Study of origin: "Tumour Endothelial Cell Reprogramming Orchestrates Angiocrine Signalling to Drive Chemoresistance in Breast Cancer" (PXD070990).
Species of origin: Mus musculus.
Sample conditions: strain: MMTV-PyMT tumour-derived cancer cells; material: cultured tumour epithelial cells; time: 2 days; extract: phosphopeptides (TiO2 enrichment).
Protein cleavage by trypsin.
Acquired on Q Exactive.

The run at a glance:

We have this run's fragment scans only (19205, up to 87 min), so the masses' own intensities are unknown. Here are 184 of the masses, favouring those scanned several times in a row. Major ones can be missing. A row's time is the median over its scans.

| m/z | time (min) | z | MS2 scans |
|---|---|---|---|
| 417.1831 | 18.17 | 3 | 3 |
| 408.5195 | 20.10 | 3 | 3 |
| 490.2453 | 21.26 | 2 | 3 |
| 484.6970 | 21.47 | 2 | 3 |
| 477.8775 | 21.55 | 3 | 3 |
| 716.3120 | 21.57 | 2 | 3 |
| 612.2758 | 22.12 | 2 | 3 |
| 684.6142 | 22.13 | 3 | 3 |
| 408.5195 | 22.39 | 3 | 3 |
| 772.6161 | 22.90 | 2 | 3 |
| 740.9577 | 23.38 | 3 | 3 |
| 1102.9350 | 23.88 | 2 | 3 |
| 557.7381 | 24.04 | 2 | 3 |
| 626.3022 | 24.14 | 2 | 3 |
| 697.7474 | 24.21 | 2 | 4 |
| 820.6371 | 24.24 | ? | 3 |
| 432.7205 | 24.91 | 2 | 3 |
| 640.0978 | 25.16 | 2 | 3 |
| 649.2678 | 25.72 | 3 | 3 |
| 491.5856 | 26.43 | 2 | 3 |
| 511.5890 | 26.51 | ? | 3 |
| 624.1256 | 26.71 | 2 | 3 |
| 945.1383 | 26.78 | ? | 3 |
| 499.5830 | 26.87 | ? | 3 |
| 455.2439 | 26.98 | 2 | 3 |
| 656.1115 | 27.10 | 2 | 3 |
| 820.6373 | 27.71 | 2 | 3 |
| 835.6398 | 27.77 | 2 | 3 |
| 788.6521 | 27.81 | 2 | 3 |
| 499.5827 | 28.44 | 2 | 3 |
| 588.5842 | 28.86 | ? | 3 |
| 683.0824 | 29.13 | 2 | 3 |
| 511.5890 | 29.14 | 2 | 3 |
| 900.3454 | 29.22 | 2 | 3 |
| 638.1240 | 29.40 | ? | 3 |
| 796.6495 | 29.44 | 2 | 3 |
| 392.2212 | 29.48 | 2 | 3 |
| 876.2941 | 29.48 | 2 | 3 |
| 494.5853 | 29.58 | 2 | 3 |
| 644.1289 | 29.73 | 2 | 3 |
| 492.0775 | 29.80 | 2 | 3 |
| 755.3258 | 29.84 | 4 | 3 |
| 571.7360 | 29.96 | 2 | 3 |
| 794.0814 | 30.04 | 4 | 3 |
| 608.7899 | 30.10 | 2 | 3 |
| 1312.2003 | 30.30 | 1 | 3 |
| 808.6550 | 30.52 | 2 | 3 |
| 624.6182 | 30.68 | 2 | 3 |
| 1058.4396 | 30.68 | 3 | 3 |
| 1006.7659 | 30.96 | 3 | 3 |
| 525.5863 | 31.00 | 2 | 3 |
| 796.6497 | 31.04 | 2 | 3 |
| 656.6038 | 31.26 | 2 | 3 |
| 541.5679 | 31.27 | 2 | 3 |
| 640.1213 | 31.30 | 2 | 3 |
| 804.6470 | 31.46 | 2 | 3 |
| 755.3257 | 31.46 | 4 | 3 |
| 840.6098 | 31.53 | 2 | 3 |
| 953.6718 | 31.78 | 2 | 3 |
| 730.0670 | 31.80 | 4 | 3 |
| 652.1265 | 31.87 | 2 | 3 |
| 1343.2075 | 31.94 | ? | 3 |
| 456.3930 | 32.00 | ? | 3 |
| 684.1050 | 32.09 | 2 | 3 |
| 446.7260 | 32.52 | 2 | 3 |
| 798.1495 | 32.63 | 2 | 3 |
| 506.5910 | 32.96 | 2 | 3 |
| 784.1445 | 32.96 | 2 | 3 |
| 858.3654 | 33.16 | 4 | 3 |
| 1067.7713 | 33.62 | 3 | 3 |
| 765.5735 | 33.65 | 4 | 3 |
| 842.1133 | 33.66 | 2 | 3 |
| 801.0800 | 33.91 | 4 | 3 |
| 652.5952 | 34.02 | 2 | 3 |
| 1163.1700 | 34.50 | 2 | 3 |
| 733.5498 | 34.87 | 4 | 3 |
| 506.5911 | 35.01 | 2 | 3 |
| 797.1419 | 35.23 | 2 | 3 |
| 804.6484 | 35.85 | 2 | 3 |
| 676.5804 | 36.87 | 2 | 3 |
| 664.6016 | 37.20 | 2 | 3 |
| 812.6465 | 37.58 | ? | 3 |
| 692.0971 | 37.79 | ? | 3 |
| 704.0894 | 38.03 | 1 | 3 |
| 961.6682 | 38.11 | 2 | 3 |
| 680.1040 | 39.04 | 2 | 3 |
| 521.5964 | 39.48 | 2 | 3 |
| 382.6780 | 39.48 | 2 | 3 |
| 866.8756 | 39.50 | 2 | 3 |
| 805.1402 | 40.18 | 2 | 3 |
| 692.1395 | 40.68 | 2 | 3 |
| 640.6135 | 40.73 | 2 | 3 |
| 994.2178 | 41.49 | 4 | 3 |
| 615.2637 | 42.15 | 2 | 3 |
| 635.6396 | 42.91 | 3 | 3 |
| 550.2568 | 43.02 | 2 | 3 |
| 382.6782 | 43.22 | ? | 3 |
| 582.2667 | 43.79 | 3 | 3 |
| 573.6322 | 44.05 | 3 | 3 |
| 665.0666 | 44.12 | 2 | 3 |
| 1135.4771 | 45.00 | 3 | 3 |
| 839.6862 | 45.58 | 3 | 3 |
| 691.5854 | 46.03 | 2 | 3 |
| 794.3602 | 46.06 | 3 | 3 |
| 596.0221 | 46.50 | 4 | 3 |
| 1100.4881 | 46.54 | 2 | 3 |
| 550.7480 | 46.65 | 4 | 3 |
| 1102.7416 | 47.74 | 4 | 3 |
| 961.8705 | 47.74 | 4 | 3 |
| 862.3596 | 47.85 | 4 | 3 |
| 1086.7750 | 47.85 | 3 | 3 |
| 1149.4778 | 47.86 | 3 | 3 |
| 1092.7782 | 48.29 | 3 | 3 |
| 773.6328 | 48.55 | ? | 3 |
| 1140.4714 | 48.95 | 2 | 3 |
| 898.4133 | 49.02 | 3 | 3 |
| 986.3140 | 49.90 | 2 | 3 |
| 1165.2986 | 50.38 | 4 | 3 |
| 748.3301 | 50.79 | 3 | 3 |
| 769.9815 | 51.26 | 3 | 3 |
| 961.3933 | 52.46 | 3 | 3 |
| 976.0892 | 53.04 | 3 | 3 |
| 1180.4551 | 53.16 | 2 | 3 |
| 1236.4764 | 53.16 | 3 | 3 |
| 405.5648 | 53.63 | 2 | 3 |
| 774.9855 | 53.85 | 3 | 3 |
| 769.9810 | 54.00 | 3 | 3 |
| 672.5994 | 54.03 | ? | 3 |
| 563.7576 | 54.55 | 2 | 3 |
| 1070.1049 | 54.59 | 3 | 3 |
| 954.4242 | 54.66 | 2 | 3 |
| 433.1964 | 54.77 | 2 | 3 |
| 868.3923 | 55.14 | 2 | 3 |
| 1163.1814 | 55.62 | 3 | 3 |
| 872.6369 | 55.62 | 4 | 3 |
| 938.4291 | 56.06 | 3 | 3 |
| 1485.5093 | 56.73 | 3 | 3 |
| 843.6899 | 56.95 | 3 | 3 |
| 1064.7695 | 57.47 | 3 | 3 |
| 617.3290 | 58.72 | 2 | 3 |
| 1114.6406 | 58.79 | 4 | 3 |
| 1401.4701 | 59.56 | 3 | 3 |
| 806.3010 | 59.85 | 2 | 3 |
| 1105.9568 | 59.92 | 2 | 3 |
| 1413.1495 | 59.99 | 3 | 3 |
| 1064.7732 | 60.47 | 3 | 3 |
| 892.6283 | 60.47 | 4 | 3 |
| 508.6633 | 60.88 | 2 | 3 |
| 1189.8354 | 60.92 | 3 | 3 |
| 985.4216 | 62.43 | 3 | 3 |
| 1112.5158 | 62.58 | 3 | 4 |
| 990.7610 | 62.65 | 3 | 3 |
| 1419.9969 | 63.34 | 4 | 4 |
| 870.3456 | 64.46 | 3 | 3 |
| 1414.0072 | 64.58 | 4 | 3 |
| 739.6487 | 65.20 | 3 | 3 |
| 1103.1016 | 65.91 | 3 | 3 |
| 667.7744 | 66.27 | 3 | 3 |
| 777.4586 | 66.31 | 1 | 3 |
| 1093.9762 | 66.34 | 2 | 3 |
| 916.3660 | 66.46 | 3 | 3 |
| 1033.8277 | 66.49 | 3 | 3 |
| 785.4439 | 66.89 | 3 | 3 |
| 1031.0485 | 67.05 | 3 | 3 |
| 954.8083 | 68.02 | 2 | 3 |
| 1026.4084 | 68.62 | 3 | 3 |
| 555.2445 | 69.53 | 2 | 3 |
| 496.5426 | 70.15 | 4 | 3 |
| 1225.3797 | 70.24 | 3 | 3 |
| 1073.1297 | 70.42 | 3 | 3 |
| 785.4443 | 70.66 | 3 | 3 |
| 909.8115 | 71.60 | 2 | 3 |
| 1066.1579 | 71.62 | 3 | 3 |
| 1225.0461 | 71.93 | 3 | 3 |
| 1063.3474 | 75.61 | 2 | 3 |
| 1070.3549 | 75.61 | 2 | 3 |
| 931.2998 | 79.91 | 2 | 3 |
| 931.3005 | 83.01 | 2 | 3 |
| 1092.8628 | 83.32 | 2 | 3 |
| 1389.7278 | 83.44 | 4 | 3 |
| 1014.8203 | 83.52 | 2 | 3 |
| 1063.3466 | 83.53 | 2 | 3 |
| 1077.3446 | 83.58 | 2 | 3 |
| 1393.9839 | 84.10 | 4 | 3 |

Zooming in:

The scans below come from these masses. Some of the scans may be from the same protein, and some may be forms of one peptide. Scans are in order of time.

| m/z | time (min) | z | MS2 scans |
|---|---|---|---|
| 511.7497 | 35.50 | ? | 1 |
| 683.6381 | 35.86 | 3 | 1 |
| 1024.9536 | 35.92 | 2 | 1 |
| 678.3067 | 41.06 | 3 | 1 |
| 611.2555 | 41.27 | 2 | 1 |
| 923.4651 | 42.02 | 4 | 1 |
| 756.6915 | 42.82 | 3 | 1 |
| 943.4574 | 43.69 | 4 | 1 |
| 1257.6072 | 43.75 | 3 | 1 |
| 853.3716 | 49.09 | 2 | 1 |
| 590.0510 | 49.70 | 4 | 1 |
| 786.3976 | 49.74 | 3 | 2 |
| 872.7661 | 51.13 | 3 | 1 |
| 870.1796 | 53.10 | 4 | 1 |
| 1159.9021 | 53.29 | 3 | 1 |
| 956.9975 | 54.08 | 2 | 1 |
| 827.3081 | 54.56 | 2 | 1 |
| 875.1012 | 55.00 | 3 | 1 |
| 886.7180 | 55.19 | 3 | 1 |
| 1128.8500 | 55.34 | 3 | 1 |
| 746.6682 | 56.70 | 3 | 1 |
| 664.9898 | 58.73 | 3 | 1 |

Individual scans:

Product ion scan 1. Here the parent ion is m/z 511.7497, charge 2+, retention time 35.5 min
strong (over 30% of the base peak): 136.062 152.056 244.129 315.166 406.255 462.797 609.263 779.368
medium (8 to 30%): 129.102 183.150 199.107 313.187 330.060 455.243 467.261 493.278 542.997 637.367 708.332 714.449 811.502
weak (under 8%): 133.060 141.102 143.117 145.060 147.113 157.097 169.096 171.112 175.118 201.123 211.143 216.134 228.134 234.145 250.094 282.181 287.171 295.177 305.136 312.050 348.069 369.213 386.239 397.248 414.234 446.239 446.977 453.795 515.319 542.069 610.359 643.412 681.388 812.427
Peak annotations:
y1: 147.11
y5: 609.26
y5^2+: 305.14
y6: 708.33
y7: 779.37
b2: 145.06
b3: 244.13
b4: 315.17
b5: 414.23
y1-H2O: 129.10
y3-H3PO4: 313.19
y6-H3PO4: 610.36
y7-H3PO4: 681.39
b6-H2O: 493.28
a3: 216.13
a4: 287.17
a5: 386.24
GVA internal: 228.13
AVPT internal: 369.21
Rank 1: SGVAVPTS(+79.97)PK
Reliability: probable
Source protein: Programmed cell death protein 4 (Pdcd4, Q61823)

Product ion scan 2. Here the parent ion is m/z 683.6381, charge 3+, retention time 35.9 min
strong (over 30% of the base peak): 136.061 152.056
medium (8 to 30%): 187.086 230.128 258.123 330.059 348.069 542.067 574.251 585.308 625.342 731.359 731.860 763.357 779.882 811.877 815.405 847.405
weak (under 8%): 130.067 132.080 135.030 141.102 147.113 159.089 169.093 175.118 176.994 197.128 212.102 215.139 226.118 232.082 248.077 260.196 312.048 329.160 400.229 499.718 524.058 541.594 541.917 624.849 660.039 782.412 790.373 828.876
Peak annotations:
y1: 175.12
y3: 400.23
y5: 625.34
y15^3+: 574.25
b2: 258.12
b3: 329.16
y14-H3PO4^2+: 763.36
y16-H3PO4^2+: 847.41
a2: 230.13
immonium W: 159.09
Rank 1: AWAPPASSM(+15.99)ADRS(+79.97)PQPQR
Reliability: likely
Competing matches: AWAPPAS(+79.97)SM(+15.99)ADRSPQPQR - unlikely; AWAPPASS(+79.97)M(+15.99)ADRSPQPQR - unlikely
The site of the modification is ambiguous.
Source protein: Synaptopodin (Synpo, E9Q3E2)

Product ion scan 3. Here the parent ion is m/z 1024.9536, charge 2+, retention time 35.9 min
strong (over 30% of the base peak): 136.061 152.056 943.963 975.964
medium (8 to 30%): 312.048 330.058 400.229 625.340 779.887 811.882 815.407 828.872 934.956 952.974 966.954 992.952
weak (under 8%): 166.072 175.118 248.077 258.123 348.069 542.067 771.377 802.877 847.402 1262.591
Peak annotations:
y1: 175.12
y3: 400.23
y5: 625.34
b2: 258.12
y15-H3PO4^2+: 811.88
y16-H3PO4^2+: 847.40
precursor-H3PO4^2+: 975.96
precursor-CH4SO^2+: 992.95
Rank 1: AWAPPASSM(+15.99)ADRS(+79.97)PQPQR
Reliability: likely
Source protein: Synaptopodin (Synpo, E9Q3E2), if the peptide is right

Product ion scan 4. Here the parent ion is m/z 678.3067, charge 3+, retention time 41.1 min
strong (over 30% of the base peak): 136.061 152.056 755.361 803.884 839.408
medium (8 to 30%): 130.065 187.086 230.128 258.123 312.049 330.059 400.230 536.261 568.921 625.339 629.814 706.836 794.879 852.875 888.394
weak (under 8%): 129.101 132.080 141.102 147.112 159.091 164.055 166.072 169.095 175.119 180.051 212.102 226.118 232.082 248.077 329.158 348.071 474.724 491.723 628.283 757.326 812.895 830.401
Peak annotations:
y1: 175.12
y3: 400.23
y5: 625.34
y7^2+: 474.72
y15^2+: 852.88
y15^3+: 568.92
y16^2+: 888.39
b2: 258.12
b3: 329.16
y13-H3PO4^2+: 706.84
y14-H3PO4^2+: 755.36
y15-H3PO4^2+: 803.88
y16-H3PO4^2+: 839.41
a2: 230.13
AP-CO internal: 141.10
AP internal: 169.10
PQ internal: 226.12
immonium W: 159.09
Rank 1: AWAPPASSMADRS(+79.97)PQPQR
Reliability: probable
Source protein: Synaptopodin (Synpo, E9Q3E2)

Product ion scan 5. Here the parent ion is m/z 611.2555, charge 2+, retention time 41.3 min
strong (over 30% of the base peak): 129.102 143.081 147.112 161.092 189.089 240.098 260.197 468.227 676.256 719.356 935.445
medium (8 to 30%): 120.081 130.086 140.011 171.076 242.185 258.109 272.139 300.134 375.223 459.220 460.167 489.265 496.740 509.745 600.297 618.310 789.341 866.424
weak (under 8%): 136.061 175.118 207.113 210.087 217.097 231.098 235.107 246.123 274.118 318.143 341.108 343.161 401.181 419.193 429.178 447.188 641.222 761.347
Peak annotations:
y1: 147.11
y2: 260.20
y3: 375.22
y4: 489.27
y5: 618.31
y6: 719.36
y7: 866.42
b2: 189.09
y1-H2O: 129.10
y1-NH3: 130.09
y2-H2O: 242.19
y5-H2O: 600.30
y8-H3PO4: 935.45
y8-H3PO4^2+: 468.23
b2-H2O: 171.08
b3-H3PO4: 258.11
a2: 161.09
TE internal: 231.10
NDL internal: 343.16
TEND internal: 460.17
immonium F: 120.08
Rank 1: STS(+79.97)FTENDLK
Reliability: confident
Source protein: Synaptopodin (Synpo, E9Q3E2)

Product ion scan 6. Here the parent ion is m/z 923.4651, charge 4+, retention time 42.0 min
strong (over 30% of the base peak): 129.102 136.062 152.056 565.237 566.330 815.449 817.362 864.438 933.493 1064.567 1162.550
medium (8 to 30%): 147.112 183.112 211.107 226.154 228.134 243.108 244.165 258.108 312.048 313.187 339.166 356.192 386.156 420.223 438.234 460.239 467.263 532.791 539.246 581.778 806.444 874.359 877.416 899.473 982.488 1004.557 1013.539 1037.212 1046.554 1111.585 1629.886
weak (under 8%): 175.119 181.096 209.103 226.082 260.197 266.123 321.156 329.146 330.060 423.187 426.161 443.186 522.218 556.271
Peak annotations:
y1: 147.11
y2: 244.17
y5: 565.24
y8: 877.42
y11: 1162.55
y11^2+: 581.78
y17^2+: 864.44
b2: 228.13
b3: 356.19
b5: 556.27
b10: 1111.59
b18^2+: 982.49
y1-H2O: 129.10
y2-H2O: 226.15
y3-H3PO4: 313.19
y4-NH3^2+: 226.08
y5-H3PO4: 467.26
y11-H3PO4: 1064.57
y11-H3PO4^2+: 532.79
y17-H3PO4: 1629.89
y17-H3PO4^2+: 815.45
y21-H3PO4^2+: 1004.56
b2-NH3: 211.11
b3-NH3: 339.17
b5-NH3: 539.25
b18-H3PO4^2+: 933.49
HA internal: 209.10
NQ internal: 243.11
QE internal: 258.11
GHA internal: 266.12
QEA internal: 329.15
PGPSV internal: 438.23
NQEA internal: 443.19
PGPSVK internal: 566.33
Rank 1: LNQEALQTGRPLS(+79.97)PIGHAPGPSVKPTSPSKPGS(+79.97)PK
Reliability: probable
Source protein: Synaptopodin (Synpo, E9Q3E2)

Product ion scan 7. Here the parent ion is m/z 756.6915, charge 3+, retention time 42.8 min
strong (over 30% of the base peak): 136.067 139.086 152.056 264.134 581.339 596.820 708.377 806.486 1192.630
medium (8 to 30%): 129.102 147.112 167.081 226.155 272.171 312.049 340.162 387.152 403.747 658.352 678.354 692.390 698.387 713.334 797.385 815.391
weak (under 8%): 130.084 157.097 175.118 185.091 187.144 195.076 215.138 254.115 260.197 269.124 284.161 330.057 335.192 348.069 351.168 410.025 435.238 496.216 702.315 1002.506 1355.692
Peak annotations:
y1: 147.11
y2: 260.20
y5: 581.34
y7: 806.49
y7^2+: 403.75
y11: 1192.63
y11^2+: 596.82
y12: 1355.69
y12^2+: 678.35
y18^2+: 1002.51
y1-H2O: 129.10
y1-NH3: 130.08
b2-H3PO4: 167.08
b3-H3PO4: 264.13
b4-H3PO4: 351.17
b7-H3PO4: 702.32
b8-H3PO4: 815.39
PS-CO internal: 157.10
PS internal: 185.09
TL-CO internal: 187.14
TL internal: 215.14
PK internal: 226.16
PSSD internal: 387.15
Rank 1: S(+79.97)PPSYSTLYPSSDPKPSHLK
Reliability: probable
Source protein: Synaptopodin (Synpo, E9Q3E2)

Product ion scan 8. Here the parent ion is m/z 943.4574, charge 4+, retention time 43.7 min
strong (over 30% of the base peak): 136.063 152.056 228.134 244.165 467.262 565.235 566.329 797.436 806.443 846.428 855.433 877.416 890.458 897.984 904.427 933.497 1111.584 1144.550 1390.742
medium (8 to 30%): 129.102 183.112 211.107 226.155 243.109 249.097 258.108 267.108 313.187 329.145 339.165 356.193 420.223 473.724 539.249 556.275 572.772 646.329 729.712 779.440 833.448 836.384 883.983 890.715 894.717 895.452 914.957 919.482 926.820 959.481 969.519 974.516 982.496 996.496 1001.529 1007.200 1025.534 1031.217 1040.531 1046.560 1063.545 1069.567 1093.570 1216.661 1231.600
Against scan 6, this peptide measures about 79.97 Da heavier. Recurring here: scan 6's b2, b3, b5, b10, b18^2+, y2, y5 and y8. Moved by the same mass, divided by the ion's charge: that scan's y17^2+ to 904.43.
Peak annotations:
y2: 244.17
y5: 565.24
y8: 877.42
y17^2+: 904.43
b2: 228.13
b3: 356.19
b5: 556.28
b10: 1111.58
b18^2+: 982.50
y1-H2O: 129.10
y2-H2O: 226.16
y3-H3PO4: 313.19
y5-H3PO4: 467.26
y8-H3PO4: 779.44
y9-H3PO4^2+: 473.72
y11-H3PO4: 1144.55
y11-H3PO4^2+: 572.77
y17-H3PO4^2+: 855.43
y19-H3PO4^2+: 959.48
b2-NH3: 211.11
b3-NH3: 339.17
b5-NH3: 539.25
b10-H2O: 1093.57
b13-H3PO4: 1390.74
b17-H3PO4^2+: 897.98
b18-H3PO4^2+: 933.50
NQ internal: 243.11
QE internal: 258.11
QEA internal: 329.15
PGPSVK internal: 566.33
Rank 1: LNQEALQTGRPLS(+79.97)PIGHAPGPSVKPTS(+79.97)PSKPGS(+79.97)PK
Reliability: probable
Source protein: Synaptopodin (Synpo, E9Q3E2)

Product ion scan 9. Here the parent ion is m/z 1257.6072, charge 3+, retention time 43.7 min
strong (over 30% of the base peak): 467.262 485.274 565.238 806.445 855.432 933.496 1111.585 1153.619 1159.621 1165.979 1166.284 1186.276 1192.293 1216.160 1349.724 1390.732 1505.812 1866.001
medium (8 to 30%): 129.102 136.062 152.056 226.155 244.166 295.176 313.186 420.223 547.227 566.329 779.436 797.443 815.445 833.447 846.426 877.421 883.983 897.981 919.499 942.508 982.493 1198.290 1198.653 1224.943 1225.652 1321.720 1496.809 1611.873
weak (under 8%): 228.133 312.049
Same neutral mass as scan 8, in a different charge state and at about the same time. The peaks in common include scan 8's b2, b10, b18^2+, y2, y5 and y8.
Peak annotations:
y2: 244.17
y5: 565.24
y8: 877.42
b2: 228.13
b10: 1111.59
b12: 1321.72
b18^2+: 982.49
y1-H2O: 129.10
y2-H2O: 226.16
y3-H3PO4: 313.19
y5-H3PO4: 467.26
y5-H2O: 547.23
y8-H3PO4: 779.44
y17-H3PO4^2+: 855.43
b13-H3PO4: 1390.73
b17-H3PO4^2+: 897.98
b18-H3PO4: 1866.00
b18-H3PO4^2+: 933.50
b24-H3PO4^2+: 1216.16
precursor-H3PO4^3+: 1224.94
PGPSVK internal: 566.33
Rank 1: LNQEALQTGRPLS(+79.97)PIGHAPGPSVKPTS(+79.97)PSKPGS(+79.97)PK
Reliability: likely
Competing matches: LNQEALQTGRPLS(+79.97)PIGHAPGPSVKPT(+79.97)SPSKPGS(+79.97)PK - unlikely
The site of the modification is ambiguous.
Source protein: Synaptopodin (Synpo, E9Q3E2)

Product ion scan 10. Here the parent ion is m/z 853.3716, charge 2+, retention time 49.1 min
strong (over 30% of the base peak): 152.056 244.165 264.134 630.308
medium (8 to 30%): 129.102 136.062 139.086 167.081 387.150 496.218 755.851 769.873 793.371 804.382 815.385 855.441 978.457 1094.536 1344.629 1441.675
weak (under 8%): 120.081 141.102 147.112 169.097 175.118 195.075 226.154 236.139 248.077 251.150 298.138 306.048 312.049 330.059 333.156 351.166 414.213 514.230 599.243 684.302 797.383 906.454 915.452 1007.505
Compared with scan 7, the neutral mass is about 562.32 Da lighter. Recurring here: scan 7's y1. Shifted by that mass: scan 7's y7 to 244.17 (y2 here), y11 to 630.31 (y6 here), y12 to 793.37 (y7 here).
Peak annotations:
y1: 147.11
y2: 244.17
y6: 630.31
y7: 793.37
y8: 906.45
y9: 1007.51
y10: 1094.54
y12: 1344.63
y13: 1441.68
y14^2+: 769.87
y1-H2O: 129.10
y2-H2O: 226.15
b2-H3PO4: 167.08
b3-H3PO4: 264.13
b4-H3PO4: 351.17
b5-H3PO4: 514.23
b8-H3PO4: 815.39
b9-H3PO4: 978.46
precursor-H3PO4^2+: 804.38
PSSD internal: 387.15
Rank 1: S(+79.97)PPSYSTLYPSSDPK
Reliability: confident
Source protein: Synaptopodin (Synpo, E9Q3E2)

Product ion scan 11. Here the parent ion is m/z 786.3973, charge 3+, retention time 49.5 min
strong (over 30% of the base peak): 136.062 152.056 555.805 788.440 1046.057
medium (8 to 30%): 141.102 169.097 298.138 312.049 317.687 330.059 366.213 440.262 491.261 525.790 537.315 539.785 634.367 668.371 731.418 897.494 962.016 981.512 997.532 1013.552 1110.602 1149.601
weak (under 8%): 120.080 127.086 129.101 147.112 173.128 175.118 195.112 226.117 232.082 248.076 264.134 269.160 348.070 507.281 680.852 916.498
Peak annotations:
y1: 175.12
y4: 440.26
y5: 537.32
y5^2+: 269.16
y6: 634.37
y6^2+: 317.69
y7: 731.42
y7^2+: 366.21
y8: 788.44
y9: 916.50
y10: 1013.55
y10^2+: 507.28
y11: 1110.60
y11^2+: 555.81
b2: 169.10
y17-H3PO4^2+: 897.49
y18-H3PO4^2+: 962.02
y19-H3PO4^2+: 997.53
y20-H3PO4^2+: 1046.06
b11-H3PO4: 1149.60
a2: 141.10
PP internal: 195.11
PQ internal: 226.12
PAE internal: 298.14
PAETLR internal: 668.37
immonium F: 120.08
Rank 1: PAPAETLRPFS(+79.97)PPQGPPPPPAR
Reliability: probable
Competing matches: PAPAET(+79.97)LRPFSPPQGPPPPPAR - unlikely
The site of the modification is ambiguous.
Source protein: Synaptopodin (Synpo, E9Q3E2)

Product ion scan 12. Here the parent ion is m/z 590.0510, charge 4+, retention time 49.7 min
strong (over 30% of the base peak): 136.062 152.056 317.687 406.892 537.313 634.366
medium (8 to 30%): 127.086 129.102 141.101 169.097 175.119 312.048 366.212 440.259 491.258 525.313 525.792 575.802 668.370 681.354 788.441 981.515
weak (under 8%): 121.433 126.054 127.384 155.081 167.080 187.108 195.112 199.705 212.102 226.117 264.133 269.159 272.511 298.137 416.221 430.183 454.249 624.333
The same neutral mass as scan 11, at another charge and at about the same time. Recurring here: that scan's y1, y4, y5, y5^2+, y6, y6^2+, y7^2+ and y8.
Peak annotations:
y1: 175.12
y4: 440.26
y5: 537.31
y5^2+: 269.16
y6: 634.37
y6^2+: 317.69
y7^2+: 366.21
y8: 788.44
b2: 169.10
a2: 141.10
GP-CO internal: 127.09
GP internal: 155.08
PP internal: 195.11
PQ internal: 226.12
PAE internal: 298.14
PAETLR internal: 668.37
Rank 1: PAPAETLRPFS(+79.97)PPQGPPPPPAR
Reliability: likely
Competing matches: PAPAET(+79.97)LRPFSPPQGPPPPPAR - unlikely
The site of the modification is ambiguous.
Source protein: Synaptopodin (Synpo, E9Q3E2)

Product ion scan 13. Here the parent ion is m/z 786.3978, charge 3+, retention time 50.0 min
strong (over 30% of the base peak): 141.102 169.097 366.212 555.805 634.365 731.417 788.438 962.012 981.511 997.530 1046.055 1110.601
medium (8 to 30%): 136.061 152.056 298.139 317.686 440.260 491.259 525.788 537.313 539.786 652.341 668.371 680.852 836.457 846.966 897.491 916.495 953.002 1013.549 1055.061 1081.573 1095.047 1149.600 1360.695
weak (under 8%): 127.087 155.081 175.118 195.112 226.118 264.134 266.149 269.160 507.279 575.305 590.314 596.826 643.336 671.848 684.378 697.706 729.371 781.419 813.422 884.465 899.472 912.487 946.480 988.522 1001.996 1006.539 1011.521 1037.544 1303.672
The same precursor as scan 11. The peaks in common include that scan's y7, y7^2+, y8, y9, y10, y10^2+, y11 and y11^2+.
Peak annotations:
y1: 175.12
y4: 440.26
y5: 537.31
y5^2+: 269.16
y6: 634.37
y6^2+: 317.69
y7: 731.42
y7^2+: 366.21
y8: 788.44
y9: 916.50
y10: 1013.55
y10^2+: 507.28
y11: 1110.60
y11^2+: 555.81
y17^2+: 946.48
y20^2+: 1095.05
b2: 169.10
b3: 266.15
b8: 836.46
y9-NH3: 899.47
y12-H3PO4^2+: 590.31
y16-H3PO4^2+: 846.97
y17-H3PO4^2+: 897.49
y18-H3PO4^2+: 962.01
y18-H2O^2+: 1002.00
y19-H3PO4^2+: 997.53
y20-H3PO4^2+: 1046.06
y21-H3PO4^2+: 1081.57
b11-H3PO4: 1149.60
b11-H3PO4^2+: 575.31
b16-H3PO4^2+: 813.42
a2: 141.10
GP-CO internal: 127.09
GP internal: 155.08
PP internal: 195.11
PQ internal: 226.12
PAE internal: 298.14
PAETLR internal: 668.37
Rank 1: PAPAETLRPFS(+79.97)PPQGPPPPPAR
Reliability: confident
Source protein: Synaptopodin (Synpo, E9Q3E2)

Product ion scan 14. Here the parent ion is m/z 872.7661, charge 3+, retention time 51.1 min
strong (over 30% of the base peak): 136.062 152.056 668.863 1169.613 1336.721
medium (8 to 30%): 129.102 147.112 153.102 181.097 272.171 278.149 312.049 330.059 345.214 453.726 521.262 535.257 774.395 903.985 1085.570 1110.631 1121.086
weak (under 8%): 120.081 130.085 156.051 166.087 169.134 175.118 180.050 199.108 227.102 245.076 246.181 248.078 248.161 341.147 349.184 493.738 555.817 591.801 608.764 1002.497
Peak annotations:
y1: 147.11
y2: 248.16
y3: 345.21
y10: 1110.63
y10^2+: 555.82
y12: 1336.72
y12^2+: 668.86
y16^2+: 903.99
y19^2+: 1085.57
y20^2+: 1121.09
y21^2+: 1169.61
y1-H2O: 129.10
y1-NH3: 130.09
b2-H3PO4: 181.10
b3-H3PO4: 278.15
b4-H3PO4: 349.18
b9-H3PO4^2+: 453.73
b10-H3PO4^2+: 535.26
b11-H3PO4^2+: 591.80
PT internal: 199.11
PE internal: 227.10
PEN internal: 341.15
Rank 1: T(+79.97)PPASLYHGYLPENGVLRPEPTK
Reliability: confident
Source protein: Synaptopodin (Synpo, E9Q3E2)

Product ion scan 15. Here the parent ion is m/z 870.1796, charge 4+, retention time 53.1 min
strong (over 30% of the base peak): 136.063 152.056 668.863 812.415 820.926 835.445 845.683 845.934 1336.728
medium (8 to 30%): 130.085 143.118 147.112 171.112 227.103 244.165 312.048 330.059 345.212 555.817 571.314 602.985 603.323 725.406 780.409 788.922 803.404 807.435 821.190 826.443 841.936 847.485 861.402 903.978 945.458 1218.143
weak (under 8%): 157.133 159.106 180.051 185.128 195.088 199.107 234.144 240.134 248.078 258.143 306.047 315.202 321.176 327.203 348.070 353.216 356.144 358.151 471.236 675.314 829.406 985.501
Compared with scan 14, this peptide measures about 861.41 Da heavier. Shared peaks include scan 14's y1, y3, y10^2+, y12, y12^2+ and y16^2+.
Peak annotations:
y1: 147.11
y3: 345.21
y5: 571.31
y10^2+: 555.82
y12: 1336.73
y12^2+: 668.86
y13^2+: 725.41
y15^2+: 835.45
y16^2+: 903.98
y16^3+: 602.99
y17^2+: 985.50
y22^2+: 1218.14
y22^3+: 812.42
b2: 171.11
b3: 258.14
y1-NH3: 130.09
y3-H2O: 327.20
y15-H2O^2+: 826.44
b3-H2O: 240.13
b4-H2O: 353.22
b9-H3PO4: 945.46
a2: 143.12
precursor-H3PO4^4+: 845.68
HG internal: 195.09
PT internal: 199.11
PE internal: 227.10
YHG internal: 358.15
LYHG internal: 471.24
y16^3+ 13C: 603.32
precursor-H3PO4^4+ 13C: 845.93
Rank 1: VASLS(+79.97)PART(+79.97)PPASLYHGYLPENGVLRPEPTK
Reliability: likely
Competing matches: VAS(+79.97)LS(+79.97)PARTPPASLYHGYLPENGVLRPEPTK - unlikely
The site of the modification is ambiguous.
Source protein: Synaptopodin (Synpo, E9Q3E2), if the peptide is right

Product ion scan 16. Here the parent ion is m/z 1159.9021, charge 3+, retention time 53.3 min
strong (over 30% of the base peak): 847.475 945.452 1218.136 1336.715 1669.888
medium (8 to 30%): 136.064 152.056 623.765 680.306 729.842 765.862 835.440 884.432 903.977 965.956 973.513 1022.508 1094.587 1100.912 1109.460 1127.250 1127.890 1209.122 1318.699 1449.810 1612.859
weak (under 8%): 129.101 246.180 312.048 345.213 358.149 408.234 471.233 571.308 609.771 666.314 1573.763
Relative to scan 14, this peptide measures about 861.41 Da heavier. Shared peaks include that scan's y3, y12 and y16^2+.
Peak annotations:
y3: 345.21
y5: 571.31
y12: 1336.72
y13: 1449.81
y14: 1612.86
y15: 1669.89
y15^2+: 835.44
y16^2+: 903.98
y22^2+: 1218.14
y1-H2O: 129.10
y12-H2O: 1318.70
y22-H2O^2+: 1209.12
b9-H3PO4: 945.45
b15-H3PO4: 1573.76
b17-H3PO4^2+: 884.43
b18-H3PO4^2+: 965.96
b19-H3PO4^2+: 1022.51
precursor-H3PO4^3+: 1127.25
YHG internal: 358.15
LYHG internal: 471.23
Rank 1: VASLS(+79.97)PART(+79.97)PPASLYHGYLPENGVLRPEPTK
Reliability: possible
Competing matches: VAS(+79.97)LSPART(+79.97)PPASLYHGYLPENGVLRPEPTK - unlikely; VAS(+79.97)LS(+79.97)PARTPPASLYHGYLPENGVLRPEPTK - unlikely
The site of the modification is ambiguous.
Source protein: Synaptopodin (Synpo, E9Q3E2)

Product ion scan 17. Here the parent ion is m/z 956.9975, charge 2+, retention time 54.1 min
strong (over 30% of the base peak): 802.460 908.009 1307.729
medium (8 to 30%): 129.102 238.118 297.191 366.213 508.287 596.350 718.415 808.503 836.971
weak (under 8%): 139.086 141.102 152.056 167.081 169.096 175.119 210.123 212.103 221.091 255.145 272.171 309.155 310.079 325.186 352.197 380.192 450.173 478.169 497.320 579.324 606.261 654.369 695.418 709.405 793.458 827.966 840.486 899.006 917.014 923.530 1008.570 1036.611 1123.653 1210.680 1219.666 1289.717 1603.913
Peak annotations:
y1: 175.12
y2: 272.17
y5: 596.35
y6: 695.42
y7: 808.50
y8: 923.53
y9: 1036.61
y10: 1123.65
y11: 1210.68
y12: 1307.73
y12^2+: 654.37
y13^2+: 718.42
y15: 1603.91
y15^2+: 802.46
b3: 310.08
b5: 478.17
b6: 606.26
y2-NH3: 255.15
y5-NH3: 579.32
y12-H2O: 1289.72
y13-H2O^2+: 709.41
y15-H2O^2+: 793.46
y16-H3PO4^2+: 836.97
b3-H3PO4: 212.10
b4-H3PO4: 309.16
b5-H3PO4: 380.19
b6-H3PO4: 508.29
b13-H3PO4: 1219.67
a5: 450.17
precursor-H3PO4^2+: 908.01
PA-CO internal: 141.10
PA internal: 169.10
PAK internal: 297.19
PNL internal: 325.19
Rank 1: AAS(+79.97)PAKPSSLDLVPNLPR
Reliability: confident
Source protein: Synaptopodin (Synpo, E9Q3E2)

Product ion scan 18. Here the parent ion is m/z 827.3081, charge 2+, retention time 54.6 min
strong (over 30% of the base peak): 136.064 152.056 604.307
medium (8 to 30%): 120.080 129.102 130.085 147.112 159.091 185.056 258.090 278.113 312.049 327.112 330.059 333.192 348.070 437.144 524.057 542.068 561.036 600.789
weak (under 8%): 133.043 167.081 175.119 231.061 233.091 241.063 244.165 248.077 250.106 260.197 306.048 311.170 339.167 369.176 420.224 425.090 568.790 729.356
Peak annotations:
y1: 147.11
y2: 333.19
y3: 420.22
y5: 604.31
b2: 258.09
b3: 425.09
y1-H2O: 129.10
y1-NH3: 130.09
b3-H3PO4: 327.11
a1: 133.04
immonium W: 159.09
Rank 1: C(+57.02)PS(+79.97)PTM(+15.99)S(+79.97)LPSSWK
Reliability: likely
Competing matches: C(+57.02)PS(+79.97)PT(+79.97)M(+15.99)SLPSSWK - unlikely
The site of the modification is ambiguous.
Source protein: Synaptopodin (Synpo, E9Q3E2)

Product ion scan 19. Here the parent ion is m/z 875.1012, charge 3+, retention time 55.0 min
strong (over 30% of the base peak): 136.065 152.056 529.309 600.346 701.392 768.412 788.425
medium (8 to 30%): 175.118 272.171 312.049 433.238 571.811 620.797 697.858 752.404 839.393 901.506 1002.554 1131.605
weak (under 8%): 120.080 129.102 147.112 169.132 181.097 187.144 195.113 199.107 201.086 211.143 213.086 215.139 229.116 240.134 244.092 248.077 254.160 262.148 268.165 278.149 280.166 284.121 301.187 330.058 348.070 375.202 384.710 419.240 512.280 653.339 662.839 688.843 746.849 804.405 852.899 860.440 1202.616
Peak annotations:
y1: 175.12
y2: 262.15
y5: 529.31
y6: 600.35
y7: 701.39
y8: 788.43
y9: 901.51
y10: 1002.55
y11: 1131.61
b2: 254.16
b13^2+: 746.85
y5-NH3: 512.28
b7-H3PO4: 768.41
b7-H3PO4^2+: 384.71
b8-H3PO4^2+: 433.24
b11-H2O^2+: 620.80
b13-H3PO4^2+: 697.86
b15-H2O^2+: 852.90
PT-H2O internal: 181.10
TL-CO internal: 187.14
PP internal: 195.11
PT internal: 199.11
AE internal: 201.09
PL internal: 211.14
TL internal: 215.14
PLG internal: 268.17
immonium F: 120.08
Rank 1: RPLGNFT(+79.97)PPPTYAETLSTAPVASR
Reliability: confident
Source protein: Synaptopodin (Synpo, E9Q3E2)

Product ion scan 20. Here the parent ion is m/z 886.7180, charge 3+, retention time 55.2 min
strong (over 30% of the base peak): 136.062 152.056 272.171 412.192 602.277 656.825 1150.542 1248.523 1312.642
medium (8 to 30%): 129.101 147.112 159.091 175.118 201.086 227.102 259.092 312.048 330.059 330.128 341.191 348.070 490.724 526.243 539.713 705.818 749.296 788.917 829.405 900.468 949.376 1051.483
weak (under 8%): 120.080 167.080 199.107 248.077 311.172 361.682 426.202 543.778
Peak annotations:
y1: 175.12
y2: 272.17
y11^2+: 705.82
b7: 749.30
b9: 949.38
b10^2+: 539.71
b12: 1248.52
y3-H3PO4: 341.19
y8-H3PO4: 900.47
y9-H3PO4^2+: 543.78
y11-H3PO4: 1312.64
y11-H3PO4^2+: 656.83
b4-H3PO4: 412.19
b8-H3PO4^2+: 361.68
b9-H3PO4^2+: 426.20
b10-H3PO4^2+: 490.72
b11-H3PO4: 1051.48
b11-H3PO4^2+: 526.24
b12-H3PO4: 1150.54
PE-CO internal: 199.11
AE internal: 201.09
PE internal: 227.10
EE internal: 259.09
PAAA internal: 311.17
AEE internal: 330.13
immonium W: 159.09
Rank 1: DRAS(+79.97)PAAAEEAVPEWASC(+57.02)LKS(+79.97)PR
Reliability: confident
Source protein: Synaptopodin (Synpo, E9Q3E2)

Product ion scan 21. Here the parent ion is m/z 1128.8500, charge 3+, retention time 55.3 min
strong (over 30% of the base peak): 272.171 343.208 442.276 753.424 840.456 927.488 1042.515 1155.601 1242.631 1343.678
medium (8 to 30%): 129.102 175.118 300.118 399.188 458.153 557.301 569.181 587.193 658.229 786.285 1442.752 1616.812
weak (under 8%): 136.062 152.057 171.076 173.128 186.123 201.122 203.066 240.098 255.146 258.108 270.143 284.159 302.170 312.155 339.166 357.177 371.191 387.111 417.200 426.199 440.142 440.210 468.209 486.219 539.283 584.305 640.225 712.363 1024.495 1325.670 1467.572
Peak annotations: no assignments
Rank 1: not identified

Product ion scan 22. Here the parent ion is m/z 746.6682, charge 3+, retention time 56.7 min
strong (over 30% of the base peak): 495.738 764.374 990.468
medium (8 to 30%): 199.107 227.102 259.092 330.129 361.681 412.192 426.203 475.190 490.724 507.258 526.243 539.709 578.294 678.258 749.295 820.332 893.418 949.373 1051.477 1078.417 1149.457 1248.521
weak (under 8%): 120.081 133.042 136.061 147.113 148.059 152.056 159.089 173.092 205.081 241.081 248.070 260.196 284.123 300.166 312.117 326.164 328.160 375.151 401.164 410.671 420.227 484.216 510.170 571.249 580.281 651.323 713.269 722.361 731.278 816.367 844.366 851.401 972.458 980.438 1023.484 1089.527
Compared with scan 20, this peptide measures about 420.15 Da lighter. The peaks in common include that scan's b7, b9, b10^2+ and b12. Moved by the same mass, divided by the ion's charge: scan 20's y11^2+ to 495.74 (y8^2+ here).
Peak annotations:
y1: 147.11
y2: 260.20
y3: 420.23
y4: 507.26
y5: 578.29
y6: 764.37
y7: 893.42
y8: 990.47
y8^2+: 495.74
y9: 1089.53
b4: 510.17
b6: 678.26
b7: 749.30
b7^2+: 375.15
b8: 820.33
b8^2+: 410.67
b9: 949.37
b9^2+: 475.19
b10: 1078.42
b10^2+: 539.71
b11: 1149.46
b12: 1248.52
y8-H2O: 972.46
b4-H3PO4: 412.19
b6-H3PO4: 580.28
b7-H3PO4: 651.32
b7-H2O: 731.28
b7-H3PO4^2+: 326.16
b8-H3PO4: 722.36
b8-H3PO4^2+: 361.68
b9-H3PO4: 851.40
b9-H3PO4^2+: 426.20
b10-H3PO4: 980.44
b10-H3PO4^2+: 490.72
b11-H3PO4: 1051.48
b11-H3PO4^2+: 526.24
PE-CO internal: 199.11
PE internal: 227.10
EE-H2O internal: 241.08
SC(+57.02) internal: 248.07
EE internal: 259.09
AEE-H2O internal: 312.12
AEE internal: 330.13
AAEE internal: 401.16
PEWA internal: 484.22
PEWAS internal: 571.25
immonium C(cam): 133.04
immonium W: 159.09
Rank 1: DRAS(+79.97)PAAAEEAVPEWASC(+57.02)LK
Reliability: confident
Source protein: Synaptopodin (Synpo, E9Q3E2)

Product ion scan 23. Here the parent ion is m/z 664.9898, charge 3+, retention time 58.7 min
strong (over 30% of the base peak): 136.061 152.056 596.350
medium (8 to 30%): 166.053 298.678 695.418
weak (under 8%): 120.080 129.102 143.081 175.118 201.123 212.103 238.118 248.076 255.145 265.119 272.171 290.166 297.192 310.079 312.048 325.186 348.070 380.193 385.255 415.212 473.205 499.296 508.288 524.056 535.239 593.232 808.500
Compared with scan 17, this peptide measures about 79.97 Da heavier. The peaks in common include scan 17's b3, y1, y2, y5, y6 and y7.
Peak annotations:
y1: 175.12
y2: 272.17
y3: 385.26
y4: 499.30
y5: 596.35
y5^2+: 298.68
y6: 695.42
y7: 808.50
b2: 143.08
b3: 310.08
b11^2+: 593.23
y2-NH3: 255.15
y5-NH3^2+: 290.17
b3-H3PO4: 212.10
b5-H3PO4: 380.19
b6-H3PO4: 508.29
PAK internal: 297.19
PNL internal: 325.19
Rank 1: AAS(+79.97)PAKPSS(+79.97)LDLVPNLPR
Reliability: likely
Competing matches: AAS(+79.97)PAKPS(+79.97)SLDLVPNLPR - unlikely
The site of the modification is ambiguous.
Source protein: Synaptopodin (Synpo, E9Q3E2)

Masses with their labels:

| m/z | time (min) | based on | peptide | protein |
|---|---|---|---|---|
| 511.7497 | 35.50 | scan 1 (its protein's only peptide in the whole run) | SGVAVPTS(+79.97)PK | Pdcd4 (rests on one peptide) |
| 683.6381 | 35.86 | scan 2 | AWAPPASSM(+15.99)ADRS(+79.97)PQPQR (site uncertain) | Synpo |
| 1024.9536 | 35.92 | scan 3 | AWAPPASSM(+15.99)ADRS(+79.97)PQPQR (uncertain) | Synpo, if the peptide is right |
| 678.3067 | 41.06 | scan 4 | AWAPPASSMADRS(+79.97)PQPQR | Synpo |
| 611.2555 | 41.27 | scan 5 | STS(+79.97)FTENDLK | Synpo |
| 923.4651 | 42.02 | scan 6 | LNQEALQTGRPLS(+79.97)PIGHAPGPSVKPTSPSKPGS(+79.97)PK | Synpo |
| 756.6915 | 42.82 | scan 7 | S(+79.97)PPSYSTLYPSSDPKPSHLK | Synpo |
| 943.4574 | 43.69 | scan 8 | LNQEALQTGRPLS(+79.97)PIGHAPGPSVKPTS(+79.97)PSKPGS(+79.97)PK | Synpo |
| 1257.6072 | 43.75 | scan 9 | LNQEALQTGRPLS(+79.97)PIGHAPGPSVKPTS(+79.97)PSKPGS(+79.97)PK (site uncertain) | Synpo |
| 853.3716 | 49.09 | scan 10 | S(+79.97)PPSYSTLYPSSDPK | Synpo |
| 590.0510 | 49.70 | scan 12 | PAPAETLRPFS(+79.97)PPQGPPPPPAR (site uncertain) | Synpo |
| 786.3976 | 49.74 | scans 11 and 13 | PAPAETLRPFS(+79.97)PPQGPPPPPAR | Synpo |
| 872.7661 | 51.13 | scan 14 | T(+79.97)PPASLYHGYLPENGVLRPEPTK | Synpo |
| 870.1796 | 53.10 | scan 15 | VASLS(+79.97)PART(+79.97)PPASLYHGYLPENGVLRPEPTK (uncertain) | Synpo, if the peptide is right |
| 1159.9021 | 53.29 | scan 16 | VASLS(+79.97)PART(+79.97)PPASLYHGYLPENGVLRPEPTK (site uncertain) | Synpo |
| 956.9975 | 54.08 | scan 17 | AAS(+79.97)PAKPSSLDLVPNLPR | Synpo |
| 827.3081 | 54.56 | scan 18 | C(+57.02)PS(+79.97)PTM(+15.99)S(+79.97)LPSSWK (site uncertain) | Synpo |
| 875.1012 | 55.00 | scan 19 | RPLGNFT(+79.97)PPPTYAETLSTAPVASR | Synpo |
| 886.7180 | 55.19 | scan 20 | DRAS(+79.97)PAAAEEAVPEWASC(+57.02)LKS(+79.97)PR | Synpo |
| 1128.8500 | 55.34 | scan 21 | no label | - |
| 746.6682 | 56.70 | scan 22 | DRAS(+79.97)PAAAEEAVPEWASC(+57.02)LK | Synpo |
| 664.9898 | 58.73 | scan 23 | AAS(+79.97)PAKPSS(+79.97)LDLVPNLPR (site uncertain) | Synpo |

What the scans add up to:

- Scans 2, 4, 5, 6, 7, 8, 9, 10, 11, 12, 13, 14, 16, 17, 18, 19, 20, 22 and 23: 13 peptides of Synaptopodin (Synpo, E9Q3E2). These scans cover residues 132-141, 190-224, 500-517, 541-564, 567-586, 669-691, 738-750, 761-791, 831-848 and 978-999 of its 1100 residues. Scans 3 and 15 may belong here too.